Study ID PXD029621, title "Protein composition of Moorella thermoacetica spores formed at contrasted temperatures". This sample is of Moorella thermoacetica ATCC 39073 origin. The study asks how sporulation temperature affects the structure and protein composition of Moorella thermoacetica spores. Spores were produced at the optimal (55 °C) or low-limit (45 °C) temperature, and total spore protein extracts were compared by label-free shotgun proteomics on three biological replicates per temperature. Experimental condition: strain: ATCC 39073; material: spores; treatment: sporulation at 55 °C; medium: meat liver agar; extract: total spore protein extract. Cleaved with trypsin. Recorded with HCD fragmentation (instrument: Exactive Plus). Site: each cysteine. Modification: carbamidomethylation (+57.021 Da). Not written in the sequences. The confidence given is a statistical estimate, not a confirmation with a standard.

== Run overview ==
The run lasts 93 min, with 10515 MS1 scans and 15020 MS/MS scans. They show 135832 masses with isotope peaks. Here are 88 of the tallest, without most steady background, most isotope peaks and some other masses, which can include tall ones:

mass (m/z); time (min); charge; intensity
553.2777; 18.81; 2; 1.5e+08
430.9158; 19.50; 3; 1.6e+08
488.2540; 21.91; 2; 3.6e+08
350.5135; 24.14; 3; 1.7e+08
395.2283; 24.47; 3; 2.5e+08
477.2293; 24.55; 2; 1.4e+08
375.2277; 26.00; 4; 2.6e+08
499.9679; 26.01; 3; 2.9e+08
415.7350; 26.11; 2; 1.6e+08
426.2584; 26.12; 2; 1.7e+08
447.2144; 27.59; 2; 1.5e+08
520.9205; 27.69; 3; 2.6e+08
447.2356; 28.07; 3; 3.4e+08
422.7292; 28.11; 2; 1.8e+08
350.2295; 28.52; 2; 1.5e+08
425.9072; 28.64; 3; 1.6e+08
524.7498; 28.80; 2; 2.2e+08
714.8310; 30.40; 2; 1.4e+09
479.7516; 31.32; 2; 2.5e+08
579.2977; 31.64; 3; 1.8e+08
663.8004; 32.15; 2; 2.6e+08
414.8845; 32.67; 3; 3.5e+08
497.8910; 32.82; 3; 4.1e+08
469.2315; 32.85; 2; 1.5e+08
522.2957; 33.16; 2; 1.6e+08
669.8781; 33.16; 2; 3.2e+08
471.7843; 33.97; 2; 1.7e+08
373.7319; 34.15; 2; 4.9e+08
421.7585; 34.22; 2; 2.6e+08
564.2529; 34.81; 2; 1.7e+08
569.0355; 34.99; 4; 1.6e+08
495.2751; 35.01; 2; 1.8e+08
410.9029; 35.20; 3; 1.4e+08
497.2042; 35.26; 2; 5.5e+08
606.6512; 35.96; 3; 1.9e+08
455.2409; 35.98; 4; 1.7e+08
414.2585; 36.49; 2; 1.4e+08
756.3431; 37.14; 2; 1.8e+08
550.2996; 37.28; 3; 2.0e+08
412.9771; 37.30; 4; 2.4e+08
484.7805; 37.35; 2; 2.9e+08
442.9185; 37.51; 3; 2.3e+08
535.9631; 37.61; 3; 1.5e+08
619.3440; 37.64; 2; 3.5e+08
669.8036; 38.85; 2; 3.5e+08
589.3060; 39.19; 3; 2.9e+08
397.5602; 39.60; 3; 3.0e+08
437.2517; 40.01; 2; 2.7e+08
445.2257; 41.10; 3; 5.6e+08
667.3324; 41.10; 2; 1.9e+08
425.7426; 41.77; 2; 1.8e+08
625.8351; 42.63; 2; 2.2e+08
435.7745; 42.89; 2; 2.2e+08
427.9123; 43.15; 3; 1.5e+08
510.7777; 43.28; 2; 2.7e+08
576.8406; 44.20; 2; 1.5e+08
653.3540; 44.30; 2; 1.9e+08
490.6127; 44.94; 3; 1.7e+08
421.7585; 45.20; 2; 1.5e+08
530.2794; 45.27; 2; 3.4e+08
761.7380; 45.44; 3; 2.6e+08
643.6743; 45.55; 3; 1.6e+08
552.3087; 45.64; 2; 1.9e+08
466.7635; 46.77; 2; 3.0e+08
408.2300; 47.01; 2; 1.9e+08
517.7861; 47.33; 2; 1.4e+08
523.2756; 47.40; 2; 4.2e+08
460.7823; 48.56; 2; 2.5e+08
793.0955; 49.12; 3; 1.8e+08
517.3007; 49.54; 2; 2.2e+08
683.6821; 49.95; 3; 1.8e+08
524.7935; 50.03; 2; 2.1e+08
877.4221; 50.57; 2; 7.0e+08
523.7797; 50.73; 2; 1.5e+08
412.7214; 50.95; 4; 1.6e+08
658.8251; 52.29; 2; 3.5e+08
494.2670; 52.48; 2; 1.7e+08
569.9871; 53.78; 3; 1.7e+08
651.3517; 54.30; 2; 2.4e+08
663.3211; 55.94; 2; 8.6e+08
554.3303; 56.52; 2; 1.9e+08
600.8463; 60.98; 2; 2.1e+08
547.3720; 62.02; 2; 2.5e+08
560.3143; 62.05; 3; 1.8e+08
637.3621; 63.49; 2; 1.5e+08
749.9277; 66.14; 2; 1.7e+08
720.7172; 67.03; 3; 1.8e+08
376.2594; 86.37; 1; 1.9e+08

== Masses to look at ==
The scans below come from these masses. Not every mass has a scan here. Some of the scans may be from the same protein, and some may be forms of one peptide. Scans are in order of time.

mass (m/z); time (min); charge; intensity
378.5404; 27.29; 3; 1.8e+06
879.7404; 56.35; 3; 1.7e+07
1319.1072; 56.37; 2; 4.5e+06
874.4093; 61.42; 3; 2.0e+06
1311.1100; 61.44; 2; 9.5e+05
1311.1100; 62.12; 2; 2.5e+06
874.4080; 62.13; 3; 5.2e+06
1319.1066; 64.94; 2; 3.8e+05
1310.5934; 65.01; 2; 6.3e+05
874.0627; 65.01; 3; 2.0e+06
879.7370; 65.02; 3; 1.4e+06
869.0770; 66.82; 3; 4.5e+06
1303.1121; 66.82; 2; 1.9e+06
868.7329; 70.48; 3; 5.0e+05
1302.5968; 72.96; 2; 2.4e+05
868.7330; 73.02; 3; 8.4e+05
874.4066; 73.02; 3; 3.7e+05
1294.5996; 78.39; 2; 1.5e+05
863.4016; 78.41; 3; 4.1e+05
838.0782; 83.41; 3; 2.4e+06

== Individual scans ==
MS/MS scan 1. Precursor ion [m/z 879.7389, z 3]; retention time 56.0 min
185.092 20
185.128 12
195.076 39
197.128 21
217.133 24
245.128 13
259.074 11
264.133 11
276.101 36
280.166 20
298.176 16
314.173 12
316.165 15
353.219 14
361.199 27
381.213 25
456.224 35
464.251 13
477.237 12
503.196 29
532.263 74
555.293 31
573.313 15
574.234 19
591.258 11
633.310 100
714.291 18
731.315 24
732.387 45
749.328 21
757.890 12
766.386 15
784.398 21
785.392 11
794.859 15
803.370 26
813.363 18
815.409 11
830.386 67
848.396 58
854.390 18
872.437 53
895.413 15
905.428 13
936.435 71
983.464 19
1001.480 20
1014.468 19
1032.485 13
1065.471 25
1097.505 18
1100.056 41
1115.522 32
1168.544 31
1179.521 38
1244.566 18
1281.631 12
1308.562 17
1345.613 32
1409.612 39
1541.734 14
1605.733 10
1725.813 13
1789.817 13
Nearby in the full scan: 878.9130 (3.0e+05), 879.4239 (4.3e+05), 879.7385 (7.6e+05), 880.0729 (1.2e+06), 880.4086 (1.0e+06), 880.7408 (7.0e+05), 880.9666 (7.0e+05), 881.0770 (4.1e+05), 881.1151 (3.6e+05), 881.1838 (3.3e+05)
Top hit: QM(ox)PFAGTVPSPVTENEGM(ox)VTGNWR
Certainty: 99%
Runners-up: -
Protein: Oxalate oxidoreductase subunit delta (Moth_1593, Q2RI40)
Peaks accounted for: 633.310: y5; 532.263: y4; 936.435: y8; 830.386: b8-H2O; 848.396: b8; 872.437: y8-CH4SO; 1409.612: y12; 1179.521: y10; 276.101: b2; 456.224: b4-CH4SO; 1345.613: y12-CH4SO; 1115.522: y10-CH4SO; 503.196: b4-NH3; 361.199: y2; 803.370: y14++; 1065.471: y9; 381.213: internal-VPSP; 217.133: internal-PF-CO; 731.315: b7-H2O; 749.328: b7; 784.398: b8-CH4SO; 197.128: internal-VP; 185.092: internal-PS; 1001.480: y9-CH4SO; 280.166: internal-TVP-H2O; 1014.468: b10-H2O; 574.234: b5-NH3; 1244.566: y11-CH4SO; 1308.562: y11; 298.176: internal-TVP; 895.413: y16++; 794.859: y14-NH3++; 316.165: internal-PFA; 1541.734: y14-CH4SO; 1032.485: b10; 1725.813: y16-CH4SO; 1789.817: y16; 245.128: internal-PF; 259.074: b2-NH3; 591.258: b5; 1605.733: y14

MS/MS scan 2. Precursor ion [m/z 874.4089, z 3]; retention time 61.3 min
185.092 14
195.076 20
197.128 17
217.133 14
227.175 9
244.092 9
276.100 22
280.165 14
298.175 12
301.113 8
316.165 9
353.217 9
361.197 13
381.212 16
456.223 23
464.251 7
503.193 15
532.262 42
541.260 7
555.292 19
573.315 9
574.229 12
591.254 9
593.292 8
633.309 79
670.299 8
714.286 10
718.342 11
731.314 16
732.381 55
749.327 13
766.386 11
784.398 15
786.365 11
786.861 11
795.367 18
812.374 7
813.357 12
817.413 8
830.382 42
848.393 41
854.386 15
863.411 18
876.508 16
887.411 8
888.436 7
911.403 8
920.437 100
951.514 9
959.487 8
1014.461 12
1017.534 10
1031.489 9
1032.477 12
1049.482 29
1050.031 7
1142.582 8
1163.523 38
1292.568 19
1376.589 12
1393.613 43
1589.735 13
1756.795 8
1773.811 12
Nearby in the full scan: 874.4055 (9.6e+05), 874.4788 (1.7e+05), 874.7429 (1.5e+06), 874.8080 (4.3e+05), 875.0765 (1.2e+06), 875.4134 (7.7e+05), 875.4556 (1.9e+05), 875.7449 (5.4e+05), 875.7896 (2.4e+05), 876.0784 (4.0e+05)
Relative to scan 1, this peptide measures about 15.99 Da lighter. The peaks in common include scan 1's b2, b5, b7, b8, b10, y2, y4 and y5. Moved by the same mass: scan 1's y8 to 920.437, y9 to 1049.482, y10 to 1163.523, y11 to 1292.568, y12 to 1393.613.
Top hit: QM(ox)PFAGTVPSPVTENEGMVTGNWR
Certainty: 99%
Runners-up: -
Protein: Oxalate oxidoreductase subunit delta (Moth_1593, Q2RI40)
Peaks accounted for: 920.437: y8; 633.309: y5; 732.381: y6; 1393.613: y12; 830.382: b8-H2O; 532.262: y4; 848.393: b8; 1163.523: y10; 1049.482: y9; 456.223: b4-CH4SO; 276.100: b2; 1292.568: y11; 863.411: y7; 795.367: y14++; 197.128: internal-VP; 731.314: b7-H2O; 381.212: internal-VPSP; 503.193: b4-NH3; 784.398: b8-CH4SO; 185.092: internal-PS; 280.165: internal-TVP-H2O; 1589.735: y14; 749.327: b7; 361.197: y2; 574.229: b5-NH3; 1014.461: b10-H2O; 1376.589: y12-NH3; 1773.811: y16; 1032.477: b10; 298.175: internal-TVP; 786.861: y14-NH3++; 786.365: y14-H2O++; 244.092: internal-EN; 316.165: internal-PFA; 591.254: b5; 1756.795: y16-NH3; 887.411: y16++; 670.299: internal-PVTENE; 301.113: internal-NEG; 541.260: internal-PVTEN

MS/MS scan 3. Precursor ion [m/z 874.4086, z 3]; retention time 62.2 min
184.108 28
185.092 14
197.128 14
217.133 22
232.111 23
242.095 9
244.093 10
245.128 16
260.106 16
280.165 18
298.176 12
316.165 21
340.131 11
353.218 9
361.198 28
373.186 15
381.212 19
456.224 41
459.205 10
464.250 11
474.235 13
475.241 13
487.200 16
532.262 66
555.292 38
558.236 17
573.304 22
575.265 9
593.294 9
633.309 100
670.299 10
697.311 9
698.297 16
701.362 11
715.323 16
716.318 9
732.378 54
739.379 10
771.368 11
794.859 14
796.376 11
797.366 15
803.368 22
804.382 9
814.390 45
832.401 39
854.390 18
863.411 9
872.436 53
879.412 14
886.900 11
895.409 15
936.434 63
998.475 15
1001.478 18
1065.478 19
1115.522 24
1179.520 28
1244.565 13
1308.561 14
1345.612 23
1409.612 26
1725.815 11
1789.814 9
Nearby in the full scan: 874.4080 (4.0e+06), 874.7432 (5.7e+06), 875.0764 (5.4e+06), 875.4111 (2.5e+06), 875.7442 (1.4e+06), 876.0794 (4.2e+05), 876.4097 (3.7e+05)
Same precursor as scan 2. A modification may sit on another residue here, which would move the fragments between the two sites. The peaks in common include scan 2's y2, y4, y5 and y6.
Top hit: QMPFAGTVPSPVTENEGM(ox)VTGNWR
Certainty: 99%
Runners-up: -
Protein: Oxalate oxidoreductase subunit delta (Moth_1593, Q2RI40)
Peaks accounted for: 633.309: y5; 532.262: y4; 936.434: y8; 732.378: y6; 872.436: y8-CH4SO; 814.390: b8-H2O; 832.401: b8; 361.198: y2; 1179.520: y10; 1409.612: y12; 1115.522: y10-CH4SO; 1345.612: y12-CH4SO; 232.111: a2; 803.368: y14++; 217.133: internal-PF-CO; 573.304: internal-PFAGTV; 316.165: internal-PFA; 381.212: internal-VPSP; 1065.478: y9; 1001.478: y9-CH4SO; 280.165: internal-TVP-H2O; 558.236: b5-NH3; 487.200: b4-NH3; 260.106: b2; 245.128: internal-PF; 715.323: b7-H2O; 373.186: internal-PFAG; 895.409: y16++; 998.475: b10-H2O; 197.128: internal-VP; 1308.561: y11; 185.092: internal-PS; 879.412: y7; 794.859: y14-NH3++; 1244.565: y11-CH4SO; 475.241: y3; 474.235: internal-PFAGT; 298.176: internal-TVP; 771.368: y14-CH4SO++; 340.131: b3-NH3; 886.900: y16-NH3++; 1725.815: y16-CH4SO; 670.299: internal-PVTENE; 244.093: internal-EN; 575.265: b5; 1789.814: y16; 863.411: y16-CH4SO++; 242.095: b2-H2O

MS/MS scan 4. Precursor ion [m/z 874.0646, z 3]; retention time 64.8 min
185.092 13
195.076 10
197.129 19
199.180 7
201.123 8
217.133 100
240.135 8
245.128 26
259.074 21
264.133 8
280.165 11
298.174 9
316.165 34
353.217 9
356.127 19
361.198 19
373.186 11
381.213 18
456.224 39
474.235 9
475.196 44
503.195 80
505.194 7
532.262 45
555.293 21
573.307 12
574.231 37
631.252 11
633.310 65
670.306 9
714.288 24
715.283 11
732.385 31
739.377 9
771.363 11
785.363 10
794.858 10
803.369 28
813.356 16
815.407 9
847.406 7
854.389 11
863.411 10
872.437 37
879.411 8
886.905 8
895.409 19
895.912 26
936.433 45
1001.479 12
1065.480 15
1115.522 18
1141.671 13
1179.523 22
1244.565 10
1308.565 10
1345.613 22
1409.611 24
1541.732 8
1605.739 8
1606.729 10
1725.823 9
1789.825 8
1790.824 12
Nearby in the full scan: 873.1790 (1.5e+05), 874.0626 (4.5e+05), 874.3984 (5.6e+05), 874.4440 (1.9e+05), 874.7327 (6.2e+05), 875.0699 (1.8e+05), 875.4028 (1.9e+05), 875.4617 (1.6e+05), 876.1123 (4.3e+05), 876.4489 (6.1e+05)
Compared with scan 3, the neutral mass is about 1.03 Da lighter. Recurring here: scan 3's y8, y9, y10, y11, y12, y14++, y16 and y16++. Moved by the same mass: that scan's b2 to 259.074, b5 to 574.231.
Top hit: (pyro)-QM(ox)PFAGTVPSPVTENEGM(ox)VTGNWR
Certainty: 99%
Runners-up: -
Protein: Oxalate oxidoreductase subunit delta (Moth_1593, Q2RI40)
Peaks accounted for: 217.133: internal-PF-CO; 503.195: b4; 633.310: y5; 936.433: y8; 532.262: y4; 872.437: y8-CH4SO; 574.231: b5; 316.165: internal-PFA; 732.385: y6; 803.369: y14++; 895.912: y16++ iso1; 245.128: internal-PF; 714.288: b7-H2O; 1409.611: y12; 1345.613: y12-CH4SO; 1179.523: y10; 259.074: b2; 895.409: y16++; 361.198: y2; 356.127: b3; 197.129: internal-VP; 1115.522: y10-CH4SO; 381.213: internal-VPSP; 813.356: b8-H2O; 1065.480: y9; 185.092: internal-PS; 1790.824: y16 iso1; 1001.479: y9-CH4SO; 573.307: internal-PFAGTV; 715.283: b7-NH3; 373.186: internal-PFAG; 280.165: internal-TVP-H2O; 631.252: b6; 1308.565: y11; 1244.565: y11-CH4SO; 794.858: y14-NH3++; 195.076: b2-CH4SO; 863.411: y16-CH4SO++; 670.306: internal-PVTENE; 298.174: internal-TVP; 474.235: internal-PFAGT; 1725.823: y16-CH4SO; 886.905: y16-NH3++; 879.411: y7; 1789.825: y16; 201.123: internal-TV; 1541.732: y14-CH4SO; 1605.739: y14

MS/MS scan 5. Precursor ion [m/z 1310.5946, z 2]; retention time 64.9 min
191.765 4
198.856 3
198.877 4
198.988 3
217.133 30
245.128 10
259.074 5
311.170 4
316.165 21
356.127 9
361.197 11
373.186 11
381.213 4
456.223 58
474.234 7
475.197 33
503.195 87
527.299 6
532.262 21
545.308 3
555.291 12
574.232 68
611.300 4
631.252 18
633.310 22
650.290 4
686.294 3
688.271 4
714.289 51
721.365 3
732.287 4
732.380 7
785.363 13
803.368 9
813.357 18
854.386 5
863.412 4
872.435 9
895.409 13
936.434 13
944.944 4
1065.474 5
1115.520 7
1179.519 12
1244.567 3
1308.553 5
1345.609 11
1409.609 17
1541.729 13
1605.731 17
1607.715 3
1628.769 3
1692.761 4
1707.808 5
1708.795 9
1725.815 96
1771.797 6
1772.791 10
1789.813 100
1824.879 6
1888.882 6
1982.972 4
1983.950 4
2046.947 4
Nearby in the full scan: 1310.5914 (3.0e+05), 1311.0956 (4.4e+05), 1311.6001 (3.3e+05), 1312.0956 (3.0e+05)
Same neutral mass as scan 4, in a different charge state and at about the same time. The peaks in common include scan 4's y9, y10, y11, y12, y14, y14++, y16 and y16++.
Top hit: (pyro)-QM(ox)PFAGTVPSPVTENEGM(ox)VTGNWR
Certainty: 99%
Runners-up: -
Protein: Oxalate oxidoreductase subunit delta (Moth_1593, Q2RI40)
Peaks accounted for: 1789.813: y16; 1725.815: y16-CH4SO; 503.195: b4; 574.232: b5; 714.289: b7-H2O; 475.197: a4; 217.133: internal-PF-CO; 633.310: y5; 532.262: y4; 316.165: internal-PFA; 813.357: b8-H2O; 631.252: b6; 1409.609: y12; 1605.731: y14; 1541.729: y14-CH4SO; 895.409: y16++; 936.434: y8; 1179.519: y10; 1345.609: y12-CH4SO; 361.197: y2; 373.186: internal-PFAG; 1772.791: y16-NH3; 245.128: internal-PF; 356.127: b3; 803.368: y14++; 872.435: y8-CH4SO; 474.234: internal-PFAGT; 732.380: y6; 1115.520: y10-CH4SO; 1771.797: y16-H2O; 1824.879: y17-CH4SO; 1888.882: y17; 1065.474: y9; 1308.553: y11; 259.074: b2; 381.213: internal-VPSP; 2046.947: y19; 1692.761: y15; 863.412: y16-CH4SO++; 944.944: y17++; 611.300: internal-PSPVTE; 1628.769: y15-CH4SO; 1244.567: y11-CH4SO

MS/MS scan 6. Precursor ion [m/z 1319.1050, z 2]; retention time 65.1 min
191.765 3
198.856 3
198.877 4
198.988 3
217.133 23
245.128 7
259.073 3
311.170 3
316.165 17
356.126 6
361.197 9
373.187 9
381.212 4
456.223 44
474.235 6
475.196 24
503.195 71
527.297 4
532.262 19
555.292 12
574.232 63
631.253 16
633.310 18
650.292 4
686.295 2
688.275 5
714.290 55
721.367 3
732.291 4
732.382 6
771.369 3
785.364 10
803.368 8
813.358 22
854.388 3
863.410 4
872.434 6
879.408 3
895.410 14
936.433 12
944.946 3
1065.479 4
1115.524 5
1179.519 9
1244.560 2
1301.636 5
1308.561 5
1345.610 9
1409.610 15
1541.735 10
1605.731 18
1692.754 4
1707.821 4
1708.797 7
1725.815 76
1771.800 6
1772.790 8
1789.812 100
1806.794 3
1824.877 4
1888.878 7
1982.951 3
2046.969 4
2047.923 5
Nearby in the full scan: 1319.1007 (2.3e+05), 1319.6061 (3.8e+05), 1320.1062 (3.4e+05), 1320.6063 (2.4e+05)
Same neutral mass as scan 1, at another charge, but 9 min later. Recurring here: scan 1's y9, y10, y11, y12, y14, y14++, y16 and y16++.
Top hit: QM(ox)PFAGTVPSPVTENEGM(ox)VTGNWR
Certainty: 99%
Runners-up: -
Protein: Oxalate oxidoreductase subunit delta (Moth_1593, Q2RI40)
Peaks accounted for: 1789.812: y16; 1725.815: y16-CH4SO; 503.195: b4-NH3; 574.232: b5-NH3; 456.223: b4-CH4SO; 217.133: internal-PF-CO; 532.262: y4; 1605.731: y14; 633.310: y5; 316.165: internal-PFA; 631.253: b6-NH3; 1409.610: y12; 895.410: y16++; 936.433: y8; 1541.735: y14-CH4SO; 1179.519: y10; 361.197: y2; 1345.610: y12-CH4SO; 373.187: internal-PFAG; 1772.790: y16-NH3; 803.368: y14++; 245.128: internal-PF; 1888.878: y17; 356.126: b3-NH3; 872.434: y8-CH4SO; 1771.800: y16-H2O; 732.382: y6; 474.235: internal-PFAGT; 1308.561: y11; 1115.524: y10-CH4SO; 1065.479: y9; 1824.877: y17-CH4SO; 381.212: internal-VPSP; 1692.754: y15; 863.410: y16-CH4SO++; 259.073: b2-NH3; 944.946: y17++; 1982.951: y19-CH4SO; 879.408: y7; 771.369: y14-CH4SO++; 1244.560: y11-CH4SO

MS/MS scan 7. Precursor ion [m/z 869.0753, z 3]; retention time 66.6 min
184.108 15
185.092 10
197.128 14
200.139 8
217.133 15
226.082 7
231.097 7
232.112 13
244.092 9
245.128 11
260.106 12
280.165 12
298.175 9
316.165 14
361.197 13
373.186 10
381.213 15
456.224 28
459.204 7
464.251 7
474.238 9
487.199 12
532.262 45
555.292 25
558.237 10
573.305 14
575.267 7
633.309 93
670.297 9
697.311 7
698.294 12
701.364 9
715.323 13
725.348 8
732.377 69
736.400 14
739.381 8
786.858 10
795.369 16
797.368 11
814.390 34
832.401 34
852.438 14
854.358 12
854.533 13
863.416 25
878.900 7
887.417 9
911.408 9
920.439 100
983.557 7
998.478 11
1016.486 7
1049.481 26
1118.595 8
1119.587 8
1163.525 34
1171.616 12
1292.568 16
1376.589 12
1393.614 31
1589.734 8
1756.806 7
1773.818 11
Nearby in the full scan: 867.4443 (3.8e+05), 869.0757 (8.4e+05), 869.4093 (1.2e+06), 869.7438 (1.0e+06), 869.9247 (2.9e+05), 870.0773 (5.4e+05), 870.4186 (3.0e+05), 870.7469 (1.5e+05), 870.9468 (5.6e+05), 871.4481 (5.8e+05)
Compared with scan 3, this peptide measures about 16.00 Da lighter. The peaks in common include that scan's b2, b5, b8, y2, y4, y5 and y6. Moved by the same mass: scan 3's y7 to 863.416, y8 to 920.439, y9 to 1049.481, y10 to 1163.525, y11 to 1292.568.
Top hit: QMPFAGTVPSPVTENEGMVTGNWR
Certainty: 99%
Runners-up: -
Protein: Oxalate oxidoreductase subunit delta (Moth_1593, Q2RI40)
Peaks accounted for: 920.439: y8; 633.309: y5; 732.377: y6; 532.262: y4; 1163.525: y10; 832.401: b8; 814.390: b8-H2O; 1393.614: y12; 1049.481: y9; 863.416: y7; 1292.568: y11; 795.369: y14++; 217.133: internal-PF-CO; 381.213: internal-VPSP; 573.305: internal-PFAGTV; 316.165: internal-PFA; 197.128: internal-VP; 715.323: b7-H2O; 232.112: a2; 361.197: y2; 260.106: b2; 280.165: internal-TVP-H2O; 487.199: b4-NH3; 1376.589: y12-NH3; 245.128: internal-PF; 998.478: b10-H2O; 1773.818: y16; 786.858: y14-NH3++; 558.237: b5-NH3; 185.092: internal-PS; 373.186: internal-PFAG; 887.417: y16++; 244.092: internal-EN; 298.175: internal-TVP; 1589.734: y14; 231.097: internal-TE; 1016.486: b10; 1756.806: y16-NH3; 575.267: b5; 226.082: internal-EN-H2O; 697.311: y12++; 878.900: y16-NH3++

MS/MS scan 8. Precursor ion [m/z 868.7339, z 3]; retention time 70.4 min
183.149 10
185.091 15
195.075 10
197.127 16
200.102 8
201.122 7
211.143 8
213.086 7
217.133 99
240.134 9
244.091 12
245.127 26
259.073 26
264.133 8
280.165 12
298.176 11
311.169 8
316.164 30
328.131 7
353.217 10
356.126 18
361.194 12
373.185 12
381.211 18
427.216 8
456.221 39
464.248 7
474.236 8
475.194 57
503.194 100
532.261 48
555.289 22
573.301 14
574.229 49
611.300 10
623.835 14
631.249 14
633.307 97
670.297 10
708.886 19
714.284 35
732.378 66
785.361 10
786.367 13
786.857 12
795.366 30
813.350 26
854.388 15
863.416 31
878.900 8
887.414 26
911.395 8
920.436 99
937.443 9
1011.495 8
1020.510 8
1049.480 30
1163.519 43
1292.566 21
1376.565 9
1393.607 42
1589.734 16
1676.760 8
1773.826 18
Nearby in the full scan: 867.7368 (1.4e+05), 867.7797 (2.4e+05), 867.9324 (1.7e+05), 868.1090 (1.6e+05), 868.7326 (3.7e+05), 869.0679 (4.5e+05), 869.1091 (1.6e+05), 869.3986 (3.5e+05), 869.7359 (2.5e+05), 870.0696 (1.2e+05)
Against scan 4, the neutral mass is about 15.99 Da lighter. Recurring here: scan 4's b3, b4, b5, b6, y2, y4, y5 and y6. Moved by the same mass: that scan's y7 to 863.416, y8 to 920.436, y9 to 1049.480, y10 to 1163.519, y11 to 1292.566.
Top hit: (pyro)-QM(ox)PFAGTVPSPVTENEGMVTGNWR
Certainty: 99%
Runners-up: -
Protein: Oxalate oxidoreductase subunit delta (Moth_1593, Q2RI40)
Peaks accounted for: 503.194: b4; 920.436: y8; 217.133: internal-PF-CO; 633.307: y5; 732.378: y6; 574.229: b5; 532.261: y4; 1163.519: y10; 1393.607: y12; 714.284: b7-H2O; 863.416: y7; 795.366: y14++; 316.164: internal-PFA; 1049.480: y9; 245.127: internal-PF; 259.073: b2; 887.414: y16++; 813.350: b8-H2O; 1292.566: y11; 381.211: internal-VPSP; 1773.826: y16; 356.126: b3; 1589.734: y14; 197.127: internal-VP; 185.091: internal-PS; 631.249: b6; 573.301: internal-PFAGTV; 786.367: y14-H2O++; 373.185: internal-PFAG; 361.194: y2; 244.091: internal-EN; 786.857: y14-NH3++; 280.165: internal-TVP-H2O; 298.176: internal-TVP; 670.297: internal-PVTENE; 611.300: internal-PSPVTE; 195.075: b2-CH4SO; 1676.760: y15; 911.395: b9-NH3; 427.216: internal-PVTE; 878.900: y16-NH3++; 328.131: a3; 201.122: internal-TV

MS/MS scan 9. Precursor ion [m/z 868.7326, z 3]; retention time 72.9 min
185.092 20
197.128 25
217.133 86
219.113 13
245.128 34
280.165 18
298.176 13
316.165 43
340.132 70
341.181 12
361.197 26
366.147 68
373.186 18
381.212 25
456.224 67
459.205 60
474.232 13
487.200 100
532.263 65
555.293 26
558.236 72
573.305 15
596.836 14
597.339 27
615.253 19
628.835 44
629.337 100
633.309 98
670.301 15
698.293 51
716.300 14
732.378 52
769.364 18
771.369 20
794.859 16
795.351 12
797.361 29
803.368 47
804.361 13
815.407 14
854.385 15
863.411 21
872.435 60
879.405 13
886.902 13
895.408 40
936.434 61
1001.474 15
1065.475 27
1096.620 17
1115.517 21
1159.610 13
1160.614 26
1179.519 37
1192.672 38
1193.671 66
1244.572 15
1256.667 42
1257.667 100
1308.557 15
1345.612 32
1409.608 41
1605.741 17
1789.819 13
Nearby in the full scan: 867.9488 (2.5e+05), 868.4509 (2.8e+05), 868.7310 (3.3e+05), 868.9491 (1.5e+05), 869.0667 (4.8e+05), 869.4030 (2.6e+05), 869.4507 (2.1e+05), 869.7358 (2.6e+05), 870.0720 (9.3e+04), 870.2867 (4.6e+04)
The same precursor as scan 8, but 2 min later. A modification may sit on another residue here, which would move the fragments between the two sites. The peaks in common include scan 8's y2, y4, y5 and y6.
Top hit: (pyro)-QMPFAGTVPSPVTENEGM(ox)VTGNWR
Certainty: 99%
Runners-up: -
Protein: Oxalate oxidoreductase subunit delta (Moth_1593, Q2RI40)
Peaks accounted for: 487.200: b4; 633.309: y5; 217.133: internal-PF-CO; 558.236: b5; 340.132: b3; 532.263: y4; 936.434: y8; 459.205: a4; 872.435: y8-CH4SO; 732.378: y6; 698.293: b7-H2O; 803.368: y14++; 316.165: internal-PFA; 1409.608: y12; 895.408: y16++; 1179.519: y10; 245.128: internal-PF; 1345.612: y12-CH4SO; 797.361: b8-H2O; 1065.475: y9; 361.197: y2; 197.128: internal-VP; 381.212: internal-VPSP; 863.411: y16-CH4SO++; 1115.517: y10-CH4SO; 771.369: y14-CH4SO++; 185.092: internal-PS; 615.253: b6; 373.186: internal-PFAG; 280.165: internal-TVP-H2O; 1605.741: y14; 794.859: y14-NH3++; 670.301: internal-PVTENE; 1308.557: y11; 1001.474: y9-CH4SO; 573.305: internal-PFAGTV; 716.300: b7; 298.176: internal-TVP; 1789.819: y16; 474.232: internal-PFAGT; 879.405: y7; 886.902: y16-NH3++; 219.113: internal-FA

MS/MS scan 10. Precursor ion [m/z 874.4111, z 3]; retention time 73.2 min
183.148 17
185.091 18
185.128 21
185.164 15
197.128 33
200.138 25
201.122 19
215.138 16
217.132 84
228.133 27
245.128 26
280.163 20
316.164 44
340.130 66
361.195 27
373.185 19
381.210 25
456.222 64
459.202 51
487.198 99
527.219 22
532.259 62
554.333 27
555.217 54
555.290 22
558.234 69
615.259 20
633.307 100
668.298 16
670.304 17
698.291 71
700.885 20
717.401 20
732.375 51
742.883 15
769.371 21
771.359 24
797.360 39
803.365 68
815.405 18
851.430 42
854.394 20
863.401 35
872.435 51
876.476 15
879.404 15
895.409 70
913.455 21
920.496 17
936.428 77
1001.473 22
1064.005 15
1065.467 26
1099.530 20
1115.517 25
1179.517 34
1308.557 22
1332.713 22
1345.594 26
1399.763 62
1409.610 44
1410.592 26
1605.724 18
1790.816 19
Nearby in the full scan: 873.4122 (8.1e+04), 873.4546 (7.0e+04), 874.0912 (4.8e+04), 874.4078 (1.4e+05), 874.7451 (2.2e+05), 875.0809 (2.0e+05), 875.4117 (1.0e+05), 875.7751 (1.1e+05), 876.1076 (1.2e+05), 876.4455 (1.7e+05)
Same precursor as scan 2, but 12 min later. A modification may sit on another residue here, which would move the fragments between the two sites. Shared peaks include that scan's y2, y4, y5 and y6.
Top hit: QMPFAGTVPSPVTENEGM(ox)VTGNWR
Certainty: 99%
Runners-up: -
Protein: Oxalate oxidoreductase subunit delta (Moth_1593, Q2RI40)
Peaks accounted for: 633.307: y5; 487.198: b4-NH3; 936.428: y8; 895.409: y16++; 558.234: b5-NH3; 803.365: y14++; 340.130: b3-NH3; 532.259: y4; 872.435: y8-CH4SO; 732.375: y6; 1409.610: y12; 316.164: internal-PFA; 1179.517: y10; 361.195: y2; 1065.467: y9; 1115.517: y10-CH4SO; 381.210: internal-VPSP; 1308.557: y11; 1001.473: y9-CH4SO; 615.259: b6-NH3; 373.185: internal-PFAG; 1605.724: y14; 670.304: internal-PVTENE; 879.404: y7

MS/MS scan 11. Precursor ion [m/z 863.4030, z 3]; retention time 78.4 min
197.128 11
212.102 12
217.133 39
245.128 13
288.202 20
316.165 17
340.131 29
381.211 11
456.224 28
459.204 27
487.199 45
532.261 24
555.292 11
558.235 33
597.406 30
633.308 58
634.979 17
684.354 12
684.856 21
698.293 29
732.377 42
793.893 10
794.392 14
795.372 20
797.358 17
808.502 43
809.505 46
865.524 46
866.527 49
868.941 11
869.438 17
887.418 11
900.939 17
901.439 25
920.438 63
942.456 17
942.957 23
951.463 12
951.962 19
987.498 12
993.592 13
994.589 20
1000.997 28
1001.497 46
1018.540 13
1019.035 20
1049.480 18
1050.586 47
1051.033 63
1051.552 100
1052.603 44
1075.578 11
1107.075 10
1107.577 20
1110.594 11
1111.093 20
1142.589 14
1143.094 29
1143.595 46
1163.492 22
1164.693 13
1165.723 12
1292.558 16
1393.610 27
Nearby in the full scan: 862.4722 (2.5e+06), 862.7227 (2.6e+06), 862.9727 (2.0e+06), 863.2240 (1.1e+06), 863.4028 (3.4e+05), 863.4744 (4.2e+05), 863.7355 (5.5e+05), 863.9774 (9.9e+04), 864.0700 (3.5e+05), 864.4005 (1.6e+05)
Against scan 9, the neutral mass is about 15.99 Da lighter. The peaks in common include scan 9's b3, b4, b5, y4, y5 and y6. Shifted by that mass, divided by the ion's charge: that scan's y8 to 920.438, y9 to 1049.480, y11 to 1292.558, y12 to 1393.610, y14++ to 795.372.
Top hit: (pyro)-QMPFAGTVPSPVTENEGMVTGNWR
Certainty: 99%
Runners-up: -
Protein: Oxalate oxidoreductase subunit delta (Moth_1593, Q2RI40)
Peaks accounted for: 920.438: y8; 633.308: y5; 487.199: b4; 732.377: y6; 558.235: b5; 698.293: b7-H2O; 340.131: b3; 459.204: a4; 1393.610: y12; 532.261: y4; 795.372: y14++; 1049.480: y9; 316.165: internal-PFA; 797.358: b8-H2O; 1292.558: y11; 887.418: y16++; 381.211: internal-VPSP

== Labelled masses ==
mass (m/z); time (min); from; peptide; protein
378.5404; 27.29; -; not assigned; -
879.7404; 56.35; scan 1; QM(ox)PFAGTVPSPVTENEGM(ox)VTGNWR; Moth_1593
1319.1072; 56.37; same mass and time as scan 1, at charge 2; QM(ox)PFAGTVPSPVTENEGM(ox)VTGNWR; Moth_1593
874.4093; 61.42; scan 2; QM(ox)PFAGTVPSPVTENEGMVTGNWR; Moth_1593
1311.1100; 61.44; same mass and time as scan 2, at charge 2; QM(ox)PFAGTVPSPVTENEGMVTGNWR; Moth_1593
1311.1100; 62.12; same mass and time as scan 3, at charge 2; QMPFAGTVPSPVTENEGM(ox)VTGNWR; Moth_1593
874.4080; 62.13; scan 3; QMPFAGTVPSPVTENEGM(ox)VTGNWR; Moth_1593
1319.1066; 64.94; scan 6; QM(ox)PFAGTVPSPVTENEGM(ox)VTGNWR; Moth_1593
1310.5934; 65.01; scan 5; (pyro)-QM(ox)PFAGTVPSPVTENEGM(ox)VTGNWR; Moth_1593
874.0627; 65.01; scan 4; (pyro)-QM(ox)PFAGTVPSPVTENEGM(ox)VTGNWR; Moth_1593
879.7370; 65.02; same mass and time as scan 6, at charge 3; QM(ox)PFAGTVPSPVTENEGM(ox)VTGNWR; Moth_1593
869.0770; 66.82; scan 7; QMPFAGTVPSPVTENEGMVTGNWR; Moth_1593
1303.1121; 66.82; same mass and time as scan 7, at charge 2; QMPFAGTVPSPVTENEGMVTGNWR; Moth_1593
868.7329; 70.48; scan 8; (pyro)-QM(ox)PFAGTVPSPVTENEGMVTGNWR; Moth_1593
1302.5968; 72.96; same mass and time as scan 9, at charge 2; (pyro)-QMPFAGTVPSPVTENEGM(ox)VTGNWR; Moth_1593
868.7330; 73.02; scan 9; (pyro)-QMPFAGTVPSPVTENEGM(ox)VTGNWR; Moth_1593
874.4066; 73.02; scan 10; QMPFAGTVPSPVTENEGM(ox)VTGNWR; Moth_1593
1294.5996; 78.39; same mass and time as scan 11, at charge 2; (pyro)-QMPFAGTVPSPVTENEGMVTGNWR; Moth_1593
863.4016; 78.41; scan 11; (pyro)-QMPFAGTVPSPVTENEGMVTGNWR; Moth_1593
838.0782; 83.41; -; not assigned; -